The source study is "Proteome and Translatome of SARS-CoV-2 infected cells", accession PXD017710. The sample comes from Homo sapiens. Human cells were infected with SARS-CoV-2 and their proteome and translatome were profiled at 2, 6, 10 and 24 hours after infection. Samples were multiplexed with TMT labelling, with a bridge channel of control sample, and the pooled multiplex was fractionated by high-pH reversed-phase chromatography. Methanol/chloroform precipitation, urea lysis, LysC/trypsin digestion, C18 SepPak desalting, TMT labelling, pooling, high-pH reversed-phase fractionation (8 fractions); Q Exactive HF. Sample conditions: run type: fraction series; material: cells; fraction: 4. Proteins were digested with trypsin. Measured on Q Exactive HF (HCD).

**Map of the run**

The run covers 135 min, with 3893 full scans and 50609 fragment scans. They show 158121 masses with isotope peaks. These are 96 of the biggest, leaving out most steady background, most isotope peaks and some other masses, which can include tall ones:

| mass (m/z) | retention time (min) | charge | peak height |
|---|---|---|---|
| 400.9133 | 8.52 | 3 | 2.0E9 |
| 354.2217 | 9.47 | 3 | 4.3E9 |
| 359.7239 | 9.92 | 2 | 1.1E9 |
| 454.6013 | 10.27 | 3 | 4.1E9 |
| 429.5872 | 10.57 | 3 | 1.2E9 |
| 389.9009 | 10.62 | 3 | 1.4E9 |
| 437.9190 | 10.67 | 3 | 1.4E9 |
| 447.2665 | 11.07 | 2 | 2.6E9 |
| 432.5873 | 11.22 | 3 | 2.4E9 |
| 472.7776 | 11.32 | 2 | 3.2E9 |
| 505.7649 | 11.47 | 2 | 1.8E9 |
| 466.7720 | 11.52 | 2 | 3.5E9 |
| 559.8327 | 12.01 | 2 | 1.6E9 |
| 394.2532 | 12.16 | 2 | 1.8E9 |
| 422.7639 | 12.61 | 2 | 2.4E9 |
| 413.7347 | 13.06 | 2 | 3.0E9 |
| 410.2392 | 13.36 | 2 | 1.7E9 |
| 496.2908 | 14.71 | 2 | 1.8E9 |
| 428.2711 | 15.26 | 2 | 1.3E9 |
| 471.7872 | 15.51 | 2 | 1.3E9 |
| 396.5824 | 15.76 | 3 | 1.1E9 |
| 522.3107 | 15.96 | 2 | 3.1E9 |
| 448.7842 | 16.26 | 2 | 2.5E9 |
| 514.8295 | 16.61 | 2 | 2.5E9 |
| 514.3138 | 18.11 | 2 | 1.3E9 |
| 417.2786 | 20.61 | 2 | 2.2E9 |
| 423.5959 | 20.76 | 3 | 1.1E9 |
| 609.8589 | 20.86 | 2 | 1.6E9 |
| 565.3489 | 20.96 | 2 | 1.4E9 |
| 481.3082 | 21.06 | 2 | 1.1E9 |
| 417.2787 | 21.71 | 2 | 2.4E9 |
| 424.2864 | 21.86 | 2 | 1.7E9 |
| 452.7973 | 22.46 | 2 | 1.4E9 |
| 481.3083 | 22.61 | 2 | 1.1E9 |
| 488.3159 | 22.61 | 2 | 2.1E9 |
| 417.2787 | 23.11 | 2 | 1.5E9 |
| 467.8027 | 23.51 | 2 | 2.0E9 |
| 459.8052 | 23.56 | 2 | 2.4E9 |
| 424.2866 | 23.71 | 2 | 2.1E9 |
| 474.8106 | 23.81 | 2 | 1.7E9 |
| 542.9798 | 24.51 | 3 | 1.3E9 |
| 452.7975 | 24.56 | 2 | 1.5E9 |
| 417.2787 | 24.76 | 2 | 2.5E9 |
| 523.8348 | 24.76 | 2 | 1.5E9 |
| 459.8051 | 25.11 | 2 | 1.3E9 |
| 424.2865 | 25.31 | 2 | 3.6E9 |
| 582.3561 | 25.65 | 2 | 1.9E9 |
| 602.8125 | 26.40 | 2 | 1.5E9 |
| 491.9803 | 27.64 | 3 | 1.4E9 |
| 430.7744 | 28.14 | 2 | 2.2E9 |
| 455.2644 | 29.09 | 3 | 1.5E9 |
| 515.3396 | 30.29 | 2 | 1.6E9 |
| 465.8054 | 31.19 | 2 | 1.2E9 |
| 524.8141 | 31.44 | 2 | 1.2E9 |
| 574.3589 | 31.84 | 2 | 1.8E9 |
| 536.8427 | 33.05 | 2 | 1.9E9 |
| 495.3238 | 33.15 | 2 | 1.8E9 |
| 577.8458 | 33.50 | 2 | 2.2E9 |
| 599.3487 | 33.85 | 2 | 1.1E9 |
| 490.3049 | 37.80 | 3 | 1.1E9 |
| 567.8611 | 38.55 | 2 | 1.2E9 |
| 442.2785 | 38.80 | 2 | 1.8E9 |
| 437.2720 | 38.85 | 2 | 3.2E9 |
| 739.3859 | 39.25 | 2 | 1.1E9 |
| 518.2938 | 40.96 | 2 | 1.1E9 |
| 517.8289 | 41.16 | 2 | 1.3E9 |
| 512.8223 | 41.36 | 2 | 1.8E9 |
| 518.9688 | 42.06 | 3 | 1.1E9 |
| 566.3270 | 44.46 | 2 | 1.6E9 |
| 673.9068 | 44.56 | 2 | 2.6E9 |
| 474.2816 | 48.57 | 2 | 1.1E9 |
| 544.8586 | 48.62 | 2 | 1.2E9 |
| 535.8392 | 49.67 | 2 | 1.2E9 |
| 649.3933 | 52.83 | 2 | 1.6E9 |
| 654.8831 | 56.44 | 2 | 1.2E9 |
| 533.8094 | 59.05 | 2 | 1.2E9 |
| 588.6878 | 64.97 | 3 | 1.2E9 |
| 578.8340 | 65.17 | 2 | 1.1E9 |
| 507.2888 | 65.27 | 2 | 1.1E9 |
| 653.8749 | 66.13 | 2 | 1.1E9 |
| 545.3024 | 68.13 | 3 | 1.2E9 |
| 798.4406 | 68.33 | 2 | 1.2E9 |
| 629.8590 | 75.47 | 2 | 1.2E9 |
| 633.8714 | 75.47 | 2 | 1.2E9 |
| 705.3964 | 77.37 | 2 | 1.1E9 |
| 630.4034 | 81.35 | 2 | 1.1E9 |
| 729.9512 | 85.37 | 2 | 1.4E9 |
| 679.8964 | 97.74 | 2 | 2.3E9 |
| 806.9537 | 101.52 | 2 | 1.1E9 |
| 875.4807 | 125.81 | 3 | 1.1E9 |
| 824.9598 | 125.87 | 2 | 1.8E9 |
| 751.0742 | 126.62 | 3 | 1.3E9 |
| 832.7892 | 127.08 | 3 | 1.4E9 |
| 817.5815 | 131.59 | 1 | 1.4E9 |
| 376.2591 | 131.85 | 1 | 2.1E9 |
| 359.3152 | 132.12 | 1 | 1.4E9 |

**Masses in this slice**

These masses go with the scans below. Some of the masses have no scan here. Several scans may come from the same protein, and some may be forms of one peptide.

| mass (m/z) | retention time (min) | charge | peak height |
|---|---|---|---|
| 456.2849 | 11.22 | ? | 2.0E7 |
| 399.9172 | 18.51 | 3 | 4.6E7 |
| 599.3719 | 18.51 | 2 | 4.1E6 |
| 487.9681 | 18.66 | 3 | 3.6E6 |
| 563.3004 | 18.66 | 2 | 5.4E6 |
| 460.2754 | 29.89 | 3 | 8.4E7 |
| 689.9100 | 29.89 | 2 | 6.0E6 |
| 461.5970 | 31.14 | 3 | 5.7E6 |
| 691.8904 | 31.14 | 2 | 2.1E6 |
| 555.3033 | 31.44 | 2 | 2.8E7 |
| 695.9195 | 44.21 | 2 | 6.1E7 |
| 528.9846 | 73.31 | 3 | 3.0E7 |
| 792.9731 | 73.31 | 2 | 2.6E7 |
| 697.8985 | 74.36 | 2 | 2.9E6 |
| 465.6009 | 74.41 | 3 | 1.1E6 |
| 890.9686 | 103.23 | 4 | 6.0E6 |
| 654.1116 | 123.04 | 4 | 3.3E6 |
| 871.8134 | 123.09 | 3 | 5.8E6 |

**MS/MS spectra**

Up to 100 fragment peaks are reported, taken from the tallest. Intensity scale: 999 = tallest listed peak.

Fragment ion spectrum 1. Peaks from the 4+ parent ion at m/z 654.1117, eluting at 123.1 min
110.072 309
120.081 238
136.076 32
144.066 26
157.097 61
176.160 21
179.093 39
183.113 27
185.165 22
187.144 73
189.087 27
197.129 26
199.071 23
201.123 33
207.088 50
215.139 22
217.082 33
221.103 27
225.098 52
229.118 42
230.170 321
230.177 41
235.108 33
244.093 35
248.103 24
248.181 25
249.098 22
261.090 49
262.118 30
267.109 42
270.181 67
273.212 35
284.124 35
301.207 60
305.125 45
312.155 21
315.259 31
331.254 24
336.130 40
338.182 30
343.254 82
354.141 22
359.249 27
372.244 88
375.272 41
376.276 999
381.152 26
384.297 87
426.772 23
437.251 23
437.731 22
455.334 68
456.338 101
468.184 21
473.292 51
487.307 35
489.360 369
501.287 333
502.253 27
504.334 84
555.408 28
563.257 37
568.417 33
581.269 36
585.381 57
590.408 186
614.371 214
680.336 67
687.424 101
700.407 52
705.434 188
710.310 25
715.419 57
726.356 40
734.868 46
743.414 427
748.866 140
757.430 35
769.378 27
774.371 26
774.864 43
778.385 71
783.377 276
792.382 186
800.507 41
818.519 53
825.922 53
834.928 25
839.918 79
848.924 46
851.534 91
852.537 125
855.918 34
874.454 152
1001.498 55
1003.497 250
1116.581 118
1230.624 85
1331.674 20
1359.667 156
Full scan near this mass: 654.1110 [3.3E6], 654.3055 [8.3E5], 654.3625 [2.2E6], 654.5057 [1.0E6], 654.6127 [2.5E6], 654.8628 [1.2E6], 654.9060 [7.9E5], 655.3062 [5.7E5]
Candidates, best first:
1. [+229.1629]-AAELEMELNEHSLVIDTLK[+229.1629] - 99%
From: Prefoldin subunit 2 (PFDN2, Q9UHV9)
Ions assigned:
376.276: y1
743.414: b5
489.360: y2
501.287: b3
230.170: intact tag
110.072: imm. H
783.377: b12-H2O²⁺
1003.497: b7
614.371: b4
705.434: y4
792.382: b12²⁺
590.408: y3
1359.667: b10
874.454: b6
748.866: b11²⁺
1116.581: b8
687.424: y4-H2O
372.244: b2
1230.624: b9
839.918: b13-H2O²⁺
187.144: TL-CO internal
301.207: b1
715.419: a5
818.519: y5
225.098: HS internal
473.292: a3
207.088: HS-H2O internal
261.090: EM internal
848.924: b13²⁺
229.118: ID internal
267.109: EH internal
800.507: y5-H2O
336.130: EHS-H2O internal
273.212: a1
244.093: NE internal
201.123: SL internal
217.082: DT internal
338.182: HSL internal
183.113: SL-H2O internal
189.087: DT-CO internal
359.249: y1-NH3
197.129: TL-H2O internal
381.152: NEH internal
437.251: HSLV internal
199.071: DT-H2O internal
354.141: EHS internal
215.139: TL internal
249.098: EH-H2O internal
468.184: NEHS internal
1331.674: a10

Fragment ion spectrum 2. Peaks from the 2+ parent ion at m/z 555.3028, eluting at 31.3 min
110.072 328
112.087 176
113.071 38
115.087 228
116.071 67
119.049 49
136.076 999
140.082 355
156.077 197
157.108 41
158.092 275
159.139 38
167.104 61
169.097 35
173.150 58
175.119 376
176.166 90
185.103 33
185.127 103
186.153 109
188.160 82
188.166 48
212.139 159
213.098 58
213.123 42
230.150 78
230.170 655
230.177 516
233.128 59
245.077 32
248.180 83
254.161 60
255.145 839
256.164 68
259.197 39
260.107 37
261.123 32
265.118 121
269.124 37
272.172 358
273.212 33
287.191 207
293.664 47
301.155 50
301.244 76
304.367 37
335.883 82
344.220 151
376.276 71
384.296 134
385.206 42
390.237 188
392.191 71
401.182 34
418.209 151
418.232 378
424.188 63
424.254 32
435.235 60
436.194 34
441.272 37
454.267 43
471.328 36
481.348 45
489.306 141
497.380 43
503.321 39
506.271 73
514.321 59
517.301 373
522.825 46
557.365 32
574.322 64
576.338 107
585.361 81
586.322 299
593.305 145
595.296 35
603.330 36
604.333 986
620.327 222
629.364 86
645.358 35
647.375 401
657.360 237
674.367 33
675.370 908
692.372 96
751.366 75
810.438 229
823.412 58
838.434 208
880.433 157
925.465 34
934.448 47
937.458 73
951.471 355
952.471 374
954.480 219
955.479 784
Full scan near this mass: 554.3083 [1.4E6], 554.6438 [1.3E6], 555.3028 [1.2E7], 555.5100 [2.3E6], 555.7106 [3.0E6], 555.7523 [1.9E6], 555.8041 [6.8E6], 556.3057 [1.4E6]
Candidates, best first:
1. [+229.1629]-GMVSAYPR - 99%
From: DNA replication licensing factor MCM4 (MCM4, P33991)
Ions assigned:
136.076: imm. Y
604.333: b4
675.370: b5
255.145: y2-NH3
230.170: intact tag
647.375: a5
418.232: b2
175.119: y1
517.301: b3
272.172: y2
586.322: b4-H2O
158.092: y1-NH3
657.360: b5-H2O
810.438: a6
838.434: b6
287.191: b1
390.237: a2
112.087: imm. R-NH3
418.209: y3-NH3
593.305: y5
489.306: a3
576.338: a4
692.372: y6
506.271: y4
254.161: y2-H2O
435.235: y3
233.128: YP-CO internal
823.412: y7
157.108: y1-H2O
259.197: a1
674.367: y6-H2O
261.123: YP internal

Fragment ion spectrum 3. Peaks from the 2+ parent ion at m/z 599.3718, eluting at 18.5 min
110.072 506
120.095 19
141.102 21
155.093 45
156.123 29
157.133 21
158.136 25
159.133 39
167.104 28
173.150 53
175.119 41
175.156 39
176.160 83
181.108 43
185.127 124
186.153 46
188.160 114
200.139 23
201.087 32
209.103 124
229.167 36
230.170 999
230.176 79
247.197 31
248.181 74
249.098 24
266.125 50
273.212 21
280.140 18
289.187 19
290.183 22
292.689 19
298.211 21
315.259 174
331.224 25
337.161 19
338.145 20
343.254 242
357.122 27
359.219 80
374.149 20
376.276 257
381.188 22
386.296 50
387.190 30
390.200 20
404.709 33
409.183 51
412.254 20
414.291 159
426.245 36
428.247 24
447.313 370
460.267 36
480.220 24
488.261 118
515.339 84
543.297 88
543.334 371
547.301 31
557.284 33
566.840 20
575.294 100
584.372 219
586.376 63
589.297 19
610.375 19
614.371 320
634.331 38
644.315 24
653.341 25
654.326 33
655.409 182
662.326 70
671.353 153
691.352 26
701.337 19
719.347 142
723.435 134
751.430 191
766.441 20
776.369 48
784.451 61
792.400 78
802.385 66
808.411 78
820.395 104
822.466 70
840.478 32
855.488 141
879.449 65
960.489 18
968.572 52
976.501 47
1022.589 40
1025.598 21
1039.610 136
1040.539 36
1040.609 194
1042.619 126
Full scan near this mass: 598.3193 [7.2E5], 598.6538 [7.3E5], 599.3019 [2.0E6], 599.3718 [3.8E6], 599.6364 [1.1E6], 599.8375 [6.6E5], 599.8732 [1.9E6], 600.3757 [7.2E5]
Candidates, best first:
1. [+229.1629]-LAEAHAK[+229.1629] - 99%
From: DNA replication licensing factor MCM4 (MCM4, P33991)
Ions assigned:
230.170: intact tag
110.072: imm. H
543.334: b3
447.313: y2
614.371: b4
376.276: y1
343.254: b1
584.372: y3
751.430: b5
655.409: y4
315.259: a1
414.291: b2
855.488: y6
723.435: a5
209.103: AH internal
515.339: a3
822.466: b6
586.376: a4
784.451: y5
409.183: AEAH internal
386.296: a2
181.108: AH-CO internal
201.087: AE internal
428.247: y6²⁺
766.441: y5-H2O
338.145: EAH internal
280.140: AHA internal

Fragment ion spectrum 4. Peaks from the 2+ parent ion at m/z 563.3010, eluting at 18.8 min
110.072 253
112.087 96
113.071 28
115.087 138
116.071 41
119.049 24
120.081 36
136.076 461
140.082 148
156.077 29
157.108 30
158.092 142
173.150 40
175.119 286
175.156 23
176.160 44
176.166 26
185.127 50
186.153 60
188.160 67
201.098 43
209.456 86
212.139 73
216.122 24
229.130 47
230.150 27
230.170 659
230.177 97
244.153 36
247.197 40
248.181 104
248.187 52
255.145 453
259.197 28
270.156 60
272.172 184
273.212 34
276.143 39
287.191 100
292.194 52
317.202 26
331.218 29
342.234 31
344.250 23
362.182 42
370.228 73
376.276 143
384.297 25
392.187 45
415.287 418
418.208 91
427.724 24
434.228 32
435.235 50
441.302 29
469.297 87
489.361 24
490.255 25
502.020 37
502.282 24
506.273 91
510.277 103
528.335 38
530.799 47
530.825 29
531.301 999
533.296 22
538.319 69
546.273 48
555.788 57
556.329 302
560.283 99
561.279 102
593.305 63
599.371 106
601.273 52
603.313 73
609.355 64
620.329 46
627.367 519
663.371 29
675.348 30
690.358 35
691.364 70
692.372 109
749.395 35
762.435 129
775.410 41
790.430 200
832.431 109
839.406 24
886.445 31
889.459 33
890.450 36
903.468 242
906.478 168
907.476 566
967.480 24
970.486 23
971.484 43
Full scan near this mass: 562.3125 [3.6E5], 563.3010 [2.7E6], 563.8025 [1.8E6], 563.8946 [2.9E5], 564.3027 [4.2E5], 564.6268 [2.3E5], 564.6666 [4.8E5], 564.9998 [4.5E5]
Compared with scan 2, this peptide measures about 16.00 Da heavier. Shared peaks include that scan's b1, y1, y2, y3, y4, y5 and y6. Shifted by that mass: scan 2's b2 to 434.228, b3 to 533.296, b4 to 620.329, b5 to 691.364, y7 to 839.406.
Candidates, best first:
1. [+229.1629]-GM[+15.9949]VSAYPR - 99%
From: DNA replication licensing factor MCM4 (MCM4, P33991)
Ions assigned:
531.301: precursor-CH4SO²⁺
230.170: intact tag
627.367: b5-CH4SO
136.076: imm. Y
255.145: y2-NH3
556.329: b4-CH4SO
175.119: y1
790.430: b6-CH4SO
272.172: y2
158.092: y1-NH3
692.372: y6
287.191: b1
112.087: imm. R-NH3
506.273: y4
418.208: y3-NH3
469.297: b3-CH4SO
370.228: b2-CH4SO
691.364: b5
593.305: y5
435.235: y3
620.329: b4
775.410: y7-CH4SO
434.228: b2
157.108: y1-H2O
675.348: y6-NH3
663.371: a5
259.197: a1
839.406: y7
533.296: b3

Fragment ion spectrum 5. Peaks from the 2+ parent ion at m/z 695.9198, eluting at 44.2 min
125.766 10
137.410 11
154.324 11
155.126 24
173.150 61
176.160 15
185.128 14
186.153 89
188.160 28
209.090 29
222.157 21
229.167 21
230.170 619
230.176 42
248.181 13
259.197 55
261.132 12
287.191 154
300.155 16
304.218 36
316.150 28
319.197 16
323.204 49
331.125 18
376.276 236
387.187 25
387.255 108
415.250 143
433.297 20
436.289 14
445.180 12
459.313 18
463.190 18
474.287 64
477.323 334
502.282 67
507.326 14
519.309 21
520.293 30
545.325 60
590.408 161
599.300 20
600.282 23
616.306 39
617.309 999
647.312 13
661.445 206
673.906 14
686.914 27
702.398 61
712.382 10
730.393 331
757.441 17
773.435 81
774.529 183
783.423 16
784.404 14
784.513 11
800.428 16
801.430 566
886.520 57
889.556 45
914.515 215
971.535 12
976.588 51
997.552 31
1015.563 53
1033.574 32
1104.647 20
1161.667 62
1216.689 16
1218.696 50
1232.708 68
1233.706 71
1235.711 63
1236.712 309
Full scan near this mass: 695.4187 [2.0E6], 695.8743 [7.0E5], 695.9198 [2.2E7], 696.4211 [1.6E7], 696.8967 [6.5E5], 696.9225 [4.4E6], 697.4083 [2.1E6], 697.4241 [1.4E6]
Candidates, best first:
1. [+229.1629]-GQSDIAITK[+229.1629] - 99%
From: DNA replication licensing factor MCM4 (MCM4, P33991)
Ions assigned:
617.309: b4
230.170: intact tag
801.430: b6
477.323: y2
730.393: b5
376.276: y1
914.515: b7
661.445: y4
774.529: y5
590.408: y3
287.191: b1
415.250: b2
387.255: a2
773.435: a6
502.282: b3
474.287: a3
702.398: a5
886.520: a7
259.197: a1
1015.563: b8
976.588: y7
889.556: y6
997.552: b8-H2O
316.150: SDI internal
686.914: precursor-H2O²⁺
387.187: SDIA internal
600.282: b4-NH3
599.300: b4-H2O
1104.647: y8
331.125: QSD internal
459.313: y2-H2O
300.155: DIA internal
783.423: b6-H2O
185.128: IA internal
784.404: b6-NH3
712.382: b5-H2O

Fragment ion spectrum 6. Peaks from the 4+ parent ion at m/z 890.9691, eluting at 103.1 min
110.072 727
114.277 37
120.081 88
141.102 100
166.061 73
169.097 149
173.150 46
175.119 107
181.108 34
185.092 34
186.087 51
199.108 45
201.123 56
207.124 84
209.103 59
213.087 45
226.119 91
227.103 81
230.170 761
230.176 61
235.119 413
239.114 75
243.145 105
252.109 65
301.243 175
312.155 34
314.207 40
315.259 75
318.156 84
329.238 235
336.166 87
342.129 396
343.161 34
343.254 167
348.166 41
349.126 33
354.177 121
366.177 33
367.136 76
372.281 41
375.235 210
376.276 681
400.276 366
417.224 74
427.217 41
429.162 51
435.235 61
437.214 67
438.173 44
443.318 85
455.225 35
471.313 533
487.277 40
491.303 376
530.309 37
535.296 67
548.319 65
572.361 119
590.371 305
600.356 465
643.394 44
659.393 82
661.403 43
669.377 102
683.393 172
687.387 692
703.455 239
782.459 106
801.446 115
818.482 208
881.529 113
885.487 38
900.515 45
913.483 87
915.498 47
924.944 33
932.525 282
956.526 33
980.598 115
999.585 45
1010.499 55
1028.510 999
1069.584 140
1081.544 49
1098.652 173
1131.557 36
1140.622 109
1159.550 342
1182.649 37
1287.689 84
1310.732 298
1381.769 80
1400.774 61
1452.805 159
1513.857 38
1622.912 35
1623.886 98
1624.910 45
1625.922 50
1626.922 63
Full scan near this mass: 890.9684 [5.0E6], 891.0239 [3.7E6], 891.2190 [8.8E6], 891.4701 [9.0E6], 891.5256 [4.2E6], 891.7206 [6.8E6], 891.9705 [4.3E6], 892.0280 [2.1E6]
Candidates, best first:
1. [+229.1629]-LQESPEDMPAGQTPHTVILFAHNDLVDK[+229.1629] - 99%
From: DNA replication licensing factor MCM4 (MCM4, P33991)
Ions assigned:
1028.510: b7
230.170: intact tag
110.072: imm. H
687.387: b4
376.276: y1
471.313: b2
600.356: b3
235.119: PH internal
342.129: PED internal
491.303: y2
1159.550: b8
590.371: y3
932.525: y6
703.455: y4
818.482: y5
343.254: b1
169.097: PA internal
1069.584: y7
354.177: PAGQ internal
572.361: a3
801.446: y20³⁺
1140.622: y8
669.377: b4-H2O
141.102: PA-CO internal
226.119: PAG internal
120.081: imm. F
336.166: TPH internal
913.483: b6
443.318: a2
1287.689: y9
207.124: PH-CO internal
318.156: TPH-H2O internal
659.393: a4
227.103: PE internal
367.136: HND internal
239.114: HT internal
315.259: a1
535.296: y7²⁺
437.214: TPHT internal
252.109: HN internal
548.319: PHTVI internal
435.235: PHTV internal
1400.774: y10
209.103: AH internal
201.123: TV internal
1010.499: b7-H2O
186.087: GQ internal
429.162: SPED internal
915.498: y6-NH3
199.108: TP internal
438.173: AHND internal
661.403: PHTVIL internal
314.207: TVI internal
885.487: a6
1513.857: y11
1131.557: a8
455.225: PAGQT internal
343.161: NDL internal
181.108: AH-CO internal
185.092: SP internal
Probable co-eluting peptide: [+229.1629]-VAAPDVVVPTLDTVR [z=2] - y1 175.119, y3 375.235, b2 400.276, b5 683.393, b6 782.459, b7 881.529, y8 900.515, b8 980.598, y9 999.585, y10 1098.652, y12 1310.732, y13 1381.769, y14 1452.805

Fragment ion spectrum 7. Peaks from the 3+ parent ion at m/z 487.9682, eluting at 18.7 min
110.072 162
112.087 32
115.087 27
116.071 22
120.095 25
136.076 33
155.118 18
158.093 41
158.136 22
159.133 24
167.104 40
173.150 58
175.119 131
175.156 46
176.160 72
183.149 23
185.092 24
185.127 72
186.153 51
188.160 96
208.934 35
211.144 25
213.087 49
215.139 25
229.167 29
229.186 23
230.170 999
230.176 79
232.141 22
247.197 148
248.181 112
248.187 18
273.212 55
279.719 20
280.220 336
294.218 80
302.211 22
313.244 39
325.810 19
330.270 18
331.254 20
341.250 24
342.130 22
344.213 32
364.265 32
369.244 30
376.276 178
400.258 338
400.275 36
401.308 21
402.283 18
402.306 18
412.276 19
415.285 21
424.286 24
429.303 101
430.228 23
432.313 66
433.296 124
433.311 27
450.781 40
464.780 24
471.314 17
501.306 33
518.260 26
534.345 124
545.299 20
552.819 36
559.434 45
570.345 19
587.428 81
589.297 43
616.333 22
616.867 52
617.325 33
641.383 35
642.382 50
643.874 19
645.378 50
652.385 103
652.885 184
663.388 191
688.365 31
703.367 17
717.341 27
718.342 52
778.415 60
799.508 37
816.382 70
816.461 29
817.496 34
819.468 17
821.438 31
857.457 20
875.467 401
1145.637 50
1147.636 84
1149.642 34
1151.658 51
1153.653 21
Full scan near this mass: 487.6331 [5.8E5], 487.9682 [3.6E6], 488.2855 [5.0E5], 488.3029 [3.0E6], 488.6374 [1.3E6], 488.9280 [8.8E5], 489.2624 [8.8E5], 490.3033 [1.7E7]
Candidates, best first:
1. [+229.1629]-K[+229.1629]PDETGK[+229.1629] - 99%
From: Polyphosphoinositide phosphatase (FIG4, Q92562)
Ions assigned:
230.170: intact tag
875.467: y6
400.258: b3²⁺
663.388: y4
376.276: y1
534.345: y3
433.296: y2
587.428: b1
294.218: b1²⁺
778.415: y5
645.378: y4-H2O
559.434: a1
799.508: b3
464.780: b4²⁺
342.130: PDE internal
415.285: y2-H2O
857.457: y6-H2O

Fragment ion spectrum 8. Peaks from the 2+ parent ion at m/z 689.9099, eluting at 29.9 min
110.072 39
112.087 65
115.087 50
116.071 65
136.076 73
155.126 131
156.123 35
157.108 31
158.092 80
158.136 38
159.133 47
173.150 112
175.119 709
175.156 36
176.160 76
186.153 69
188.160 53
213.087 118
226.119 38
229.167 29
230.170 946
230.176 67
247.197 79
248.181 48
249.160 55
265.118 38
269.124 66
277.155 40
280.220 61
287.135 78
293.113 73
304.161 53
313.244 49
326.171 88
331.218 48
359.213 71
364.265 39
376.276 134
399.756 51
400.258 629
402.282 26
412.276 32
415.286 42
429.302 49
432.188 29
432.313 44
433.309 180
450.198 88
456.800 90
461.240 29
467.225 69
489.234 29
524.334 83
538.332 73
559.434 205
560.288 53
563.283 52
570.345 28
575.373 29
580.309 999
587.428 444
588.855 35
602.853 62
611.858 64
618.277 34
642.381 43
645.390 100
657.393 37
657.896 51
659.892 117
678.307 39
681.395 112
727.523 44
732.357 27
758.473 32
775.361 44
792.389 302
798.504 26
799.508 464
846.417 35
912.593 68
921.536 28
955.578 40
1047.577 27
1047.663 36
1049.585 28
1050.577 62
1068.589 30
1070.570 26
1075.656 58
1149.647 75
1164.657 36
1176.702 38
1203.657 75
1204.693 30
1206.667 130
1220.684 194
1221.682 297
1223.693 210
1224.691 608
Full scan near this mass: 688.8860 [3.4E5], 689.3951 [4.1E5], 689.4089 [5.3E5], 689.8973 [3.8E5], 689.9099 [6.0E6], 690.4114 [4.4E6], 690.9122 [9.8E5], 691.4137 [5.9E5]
Candidates, best first:
1. [+229.1629]-K[+229.1629]PDIYER - 99%
From: DNA replication licensing factor MCM4 (MCM4, P33991)
Ions assigned:
580.309: y4
230.170: intact tag
175.119: y1
799.508: b3
587.428: b1
792.389: y6
559.434: a1
681.395: precursor-NH3²⁺
456.800: b4²⁺
326.171: PDI internal
450.198: y3-NH3
158.092: y1-NH3
287.135: y2-NH3
538.332: b5²⁺
136.076: imm. Y
467.225: y3
912.593: b4
112.087: imm. R-NH3
602.853: b6²⁺
1075.656: b5
304.161: y2
563.283: y4-NH3
775.361: y6-NH3
678.307: y5-NH3
1176.702: a6
1047.663: a5
618.277: PDIYE internal
157.108: y1-H2O
1204.693: b6
489.234: PDIY internal

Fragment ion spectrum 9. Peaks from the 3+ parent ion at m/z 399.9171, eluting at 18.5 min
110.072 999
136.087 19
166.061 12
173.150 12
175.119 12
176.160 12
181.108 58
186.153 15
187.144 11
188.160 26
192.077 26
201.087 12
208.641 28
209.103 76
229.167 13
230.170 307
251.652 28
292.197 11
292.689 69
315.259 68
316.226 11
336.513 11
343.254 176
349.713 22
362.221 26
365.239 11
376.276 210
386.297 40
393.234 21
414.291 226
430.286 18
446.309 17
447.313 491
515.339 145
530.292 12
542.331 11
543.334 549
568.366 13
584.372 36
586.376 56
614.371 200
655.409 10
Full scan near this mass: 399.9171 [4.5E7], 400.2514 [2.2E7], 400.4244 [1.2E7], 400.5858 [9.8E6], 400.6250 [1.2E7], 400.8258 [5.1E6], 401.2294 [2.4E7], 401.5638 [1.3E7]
The same neutral mass as scan 3, at another charge and at about the same time. The peaks in common include scan 3's b1, b2, b3, b4, y1, y2, y3 and y4.
Candidates, best first:
1. [+229.1629]-LAEAHAK[+229.1629] - 99%
From: DNA replication licensing factor MCM4 (MCM4, P33991)
Ions assigned:
110.072: imm. H
543.334: b3
447.313: y2
230.170: intact tag
414.291: b2
376.276: y1
614.371: b4
343.254: b1
515.339: a3
209.103: AH internal
292.689: y3²⁺
315.259: a1
181.108: AH-CO internal
586.376: a4
386.297: a2
584.372: y3
430.286: y2-NH3
201.087: AE internal
655.409: y4

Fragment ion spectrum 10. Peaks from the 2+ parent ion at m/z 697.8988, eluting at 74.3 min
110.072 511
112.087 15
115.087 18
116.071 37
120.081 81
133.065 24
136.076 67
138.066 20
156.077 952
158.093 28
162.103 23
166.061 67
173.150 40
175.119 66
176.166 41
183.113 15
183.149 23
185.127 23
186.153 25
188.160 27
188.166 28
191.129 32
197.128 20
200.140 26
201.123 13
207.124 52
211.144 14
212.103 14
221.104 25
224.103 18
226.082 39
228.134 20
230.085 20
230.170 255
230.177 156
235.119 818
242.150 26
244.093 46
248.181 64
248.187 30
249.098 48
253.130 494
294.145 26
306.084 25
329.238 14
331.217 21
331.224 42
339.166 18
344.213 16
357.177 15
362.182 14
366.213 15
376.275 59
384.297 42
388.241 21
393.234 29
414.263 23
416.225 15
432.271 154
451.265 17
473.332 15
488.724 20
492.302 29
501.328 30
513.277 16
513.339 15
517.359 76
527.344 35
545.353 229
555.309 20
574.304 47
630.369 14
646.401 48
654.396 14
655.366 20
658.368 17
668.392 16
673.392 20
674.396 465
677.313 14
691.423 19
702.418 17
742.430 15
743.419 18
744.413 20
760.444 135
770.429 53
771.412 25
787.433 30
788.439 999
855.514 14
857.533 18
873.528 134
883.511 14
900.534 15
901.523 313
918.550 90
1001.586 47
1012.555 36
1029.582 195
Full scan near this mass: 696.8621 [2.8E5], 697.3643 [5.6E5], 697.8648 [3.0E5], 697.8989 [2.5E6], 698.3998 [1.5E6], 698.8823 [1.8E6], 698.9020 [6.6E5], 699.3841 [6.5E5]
Candidates, best first:
1. [+229.1629]-TTIENIQLPH - 99%
From: DNA replication licensing factor MCM4 (MCM4, P33991)
Ions assigned:
788.439: b5
156.077: y1
235.119: y2-H2O
110.072: imm. H
253.130: y2
674.396: b4
901.523: b6
230.170: intact tag
545.353: b3
1029.582: b7
432.271: b2
760.444: a5
873.528: a6
517.359: a3
770.429: b5-H2O
646.401: a4
1001.586: a7
244.093: EN internal
226.082: EN-H2O internal
1012.555: b7-NH3
527.344: b3-H2O
200.140: NI-CO internal
242.150: IQ internal
771.412: b5-NH3
414.263: b2-H2O
183.149: LP-CO internal
331.217: b1
228.134: NI internal
138.066: y1-H2O
339.166: IEN-H2O internal
366.213: y3
357.177: IEN internal
211.144: LP internal
883.511: b6-H2O

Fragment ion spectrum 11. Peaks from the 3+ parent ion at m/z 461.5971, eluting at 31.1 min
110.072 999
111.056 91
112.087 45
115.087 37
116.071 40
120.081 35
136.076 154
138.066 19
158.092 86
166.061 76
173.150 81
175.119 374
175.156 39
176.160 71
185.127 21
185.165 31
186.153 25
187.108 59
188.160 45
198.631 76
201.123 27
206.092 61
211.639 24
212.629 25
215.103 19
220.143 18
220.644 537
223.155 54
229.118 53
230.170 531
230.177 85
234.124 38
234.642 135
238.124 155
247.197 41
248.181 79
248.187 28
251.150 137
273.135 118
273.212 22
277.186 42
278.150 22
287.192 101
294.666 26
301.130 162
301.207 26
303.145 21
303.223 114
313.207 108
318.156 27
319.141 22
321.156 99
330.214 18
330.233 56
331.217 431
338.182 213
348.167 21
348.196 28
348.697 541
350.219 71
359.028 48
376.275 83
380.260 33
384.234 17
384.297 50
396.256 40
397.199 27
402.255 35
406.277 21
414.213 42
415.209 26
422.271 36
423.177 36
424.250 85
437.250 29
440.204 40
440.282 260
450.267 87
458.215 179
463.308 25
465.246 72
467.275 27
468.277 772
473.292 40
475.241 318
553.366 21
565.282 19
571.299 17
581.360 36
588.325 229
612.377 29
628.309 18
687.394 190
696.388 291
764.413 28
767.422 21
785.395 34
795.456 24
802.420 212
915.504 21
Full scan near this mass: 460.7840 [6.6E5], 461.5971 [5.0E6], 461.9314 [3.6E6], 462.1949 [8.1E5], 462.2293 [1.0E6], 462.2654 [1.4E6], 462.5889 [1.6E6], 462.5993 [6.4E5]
Candidates, best first:
1. [+229.1629]-THIDVIHYR - 99%
From: DNA replication licensing factor MCM4 (MCM4, P33991)
Ions assigned:
110.072: imm. H
468.277: b2
348.697: b4²⁺
230.170: intact tag
331.217: b1
175.119: y1
475.241: y3
696.388: b4
440.282: a2
588.325: y4
338.182: y2
802.420: y6
687.394: y5
458.215: y3-NH3
301.130: HY internal
238.124: y3²⁺
136.076: imm. Y
251.150: HI internal
234.642: b2²⁺
273.135: HY-CO internal
303.223: a1
321.156: y2-NH3
450.267: b2-H2O
158.092: y1-NH3
465.246: HIDV internal
350.219: VIH internal
187.108: DV-CO internal
223.155: HI-CO internal
229.118: ID internal
112.087: imm. R-NH3
414.213: IHY internal
581.360: b3
785.395: y6-NH3
201.123: ID-CO internal
294.666: y4²⁺
795.456: b5
915.504: y7
553.366: a3
215.103: DV internal
571.299: y4-NH3

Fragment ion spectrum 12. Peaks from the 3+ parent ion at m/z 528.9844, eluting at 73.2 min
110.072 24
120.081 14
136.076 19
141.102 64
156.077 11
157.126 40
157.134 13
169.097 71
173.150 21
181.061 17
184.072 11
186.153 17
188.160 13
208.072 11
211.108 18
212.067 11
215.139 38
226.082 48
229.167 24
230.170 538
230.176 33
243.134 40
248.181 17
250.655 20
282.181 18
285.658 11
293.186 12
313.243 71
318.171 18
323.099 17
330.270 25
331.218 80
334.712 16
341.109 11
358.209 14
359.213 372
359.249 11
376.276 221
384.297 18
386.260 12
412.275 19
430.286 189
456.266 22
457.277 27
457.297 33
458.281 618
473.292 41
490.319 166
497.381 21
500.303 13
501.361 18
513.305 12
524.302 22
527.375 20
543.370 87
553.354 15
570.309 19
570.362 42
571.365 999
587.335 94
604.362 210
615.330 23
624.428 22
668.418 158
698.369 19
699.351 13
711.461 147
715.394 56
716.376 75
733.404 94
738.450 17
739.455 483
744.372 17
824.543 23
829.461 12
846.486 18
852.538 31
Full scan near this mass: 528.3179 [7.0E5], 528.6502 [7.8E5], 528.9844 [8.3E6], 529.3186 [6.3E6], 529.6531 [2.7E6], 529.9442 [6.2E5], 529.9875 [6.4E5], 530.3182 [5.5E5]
Candidates, best first:
1. [+229.1629]-EVLPALENNK[+229.1629] - 99%
From: Prefoldin subunit 2 (PFDN2, Q9UHV9)
Ions assigned:
571.365: b3
458.281: b2
230.170: intact tag
739.455: b5
359.213: b1
376.276: y1
604.362: y3
430.286: a2
490.319: y2
668.418: b4
711.461: a5
733.404: y4
587.335: y3-NH3
543.370: a3
331.218: a1
716.376: y4-NH3
169.097: PA internal
141.102: PA-CO internal
715.394: y4-H2O
473.292: y2-NH3
243.134: LE internal
215.139: LE-CO internal
852.538: b6
824.543: a6
846.486: y5
282.181: LPA internal
553.354: b3-H2O
829.461: y5-NH3
359.249: y1-NH3

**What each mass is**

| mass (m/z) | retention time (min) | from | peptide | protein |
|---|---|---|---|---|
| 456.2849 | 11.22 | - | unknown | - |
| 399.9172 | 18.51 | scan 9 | [+229.1629]-LAEAHAK[+229.1629] | MCM4 |
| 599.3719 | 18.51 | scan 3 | [+229.1629]-LAEAHAK[+229.1629] | MCM4 |
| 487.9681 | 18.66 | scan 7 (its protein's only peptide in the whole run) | [+229.1629]-K[+229.1629]PDETGK[+229.1629] | FIG4 (rests on one peptide) |
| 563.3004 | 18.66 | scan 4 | [+229.1629]-GM[+15.9949]VSAYPR | MCM4 |
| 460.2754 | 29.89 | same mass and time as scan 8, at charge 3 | [+229.1629]-K[+229.1629]PDIYER | MCM4 |
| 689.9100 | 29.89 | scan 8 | [+229.1629]-K[+229.1629]PDIYER | MCM4 |
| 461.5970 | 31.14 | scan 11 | [+229.1629]-THIDVIHYR | MCM4 |
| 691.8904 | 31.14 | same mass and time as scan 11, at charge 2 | [+229.1629]-THIDVIHYR | MCM4 |
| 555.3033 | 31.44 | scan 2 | [+229.1629]-GMVSAYPR | MCM4 |
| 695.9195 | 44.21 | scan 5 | [+229.1629]-GQSDIAITK[+229.1629] | MCM4 |
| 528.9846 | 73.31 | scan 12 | [+229.1629]-EVLPALENNK[+229.1629] | PFDN2 |
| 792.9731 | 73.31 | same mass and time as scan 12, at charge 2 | [+229.1629]-EVLPALENNK[+229.1629] | PFDN2 |
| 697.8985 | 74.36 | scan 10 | [+229.1629]-TTIENIQLPH | MCM4 |
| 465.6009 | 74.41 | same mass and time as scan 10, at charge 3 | [+229.1629]-TTIENIQLPH | MCM4 |
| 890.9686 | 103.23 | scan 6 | [+229.1629]-LQESPEDMPAGQTPHTVILFAHNDLVDK[+229.1629] | MCM4 |
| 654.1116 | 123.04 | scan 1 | [+229.1629]-AAELEMELNEHSLVIDTLK[+229.1629] | PFDN2 |
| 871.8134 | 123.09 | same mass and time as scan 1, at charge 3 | [+229.1629]-AAELEMELNEHSLVIDTLK[+229.1629] | PFDN2 |

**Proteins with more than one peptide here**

- Scans 1 and 12: 2 peptides of Prefoldin subunit 2 (PFDN2, Q9UHV9). These scans cover residues 44-62 and 85-94 of its 154 residues.
- Scans 2, 3, 4, 5, 6, 8, 9, 10 and 11: 7 peptides of DNA replication licensing factor MCM4 (MCM4, P33991). These scans cover residues 354-381, 414-422, 455-461, 629-638, 725-732, 740-746 and 829-837 of its 863 residues.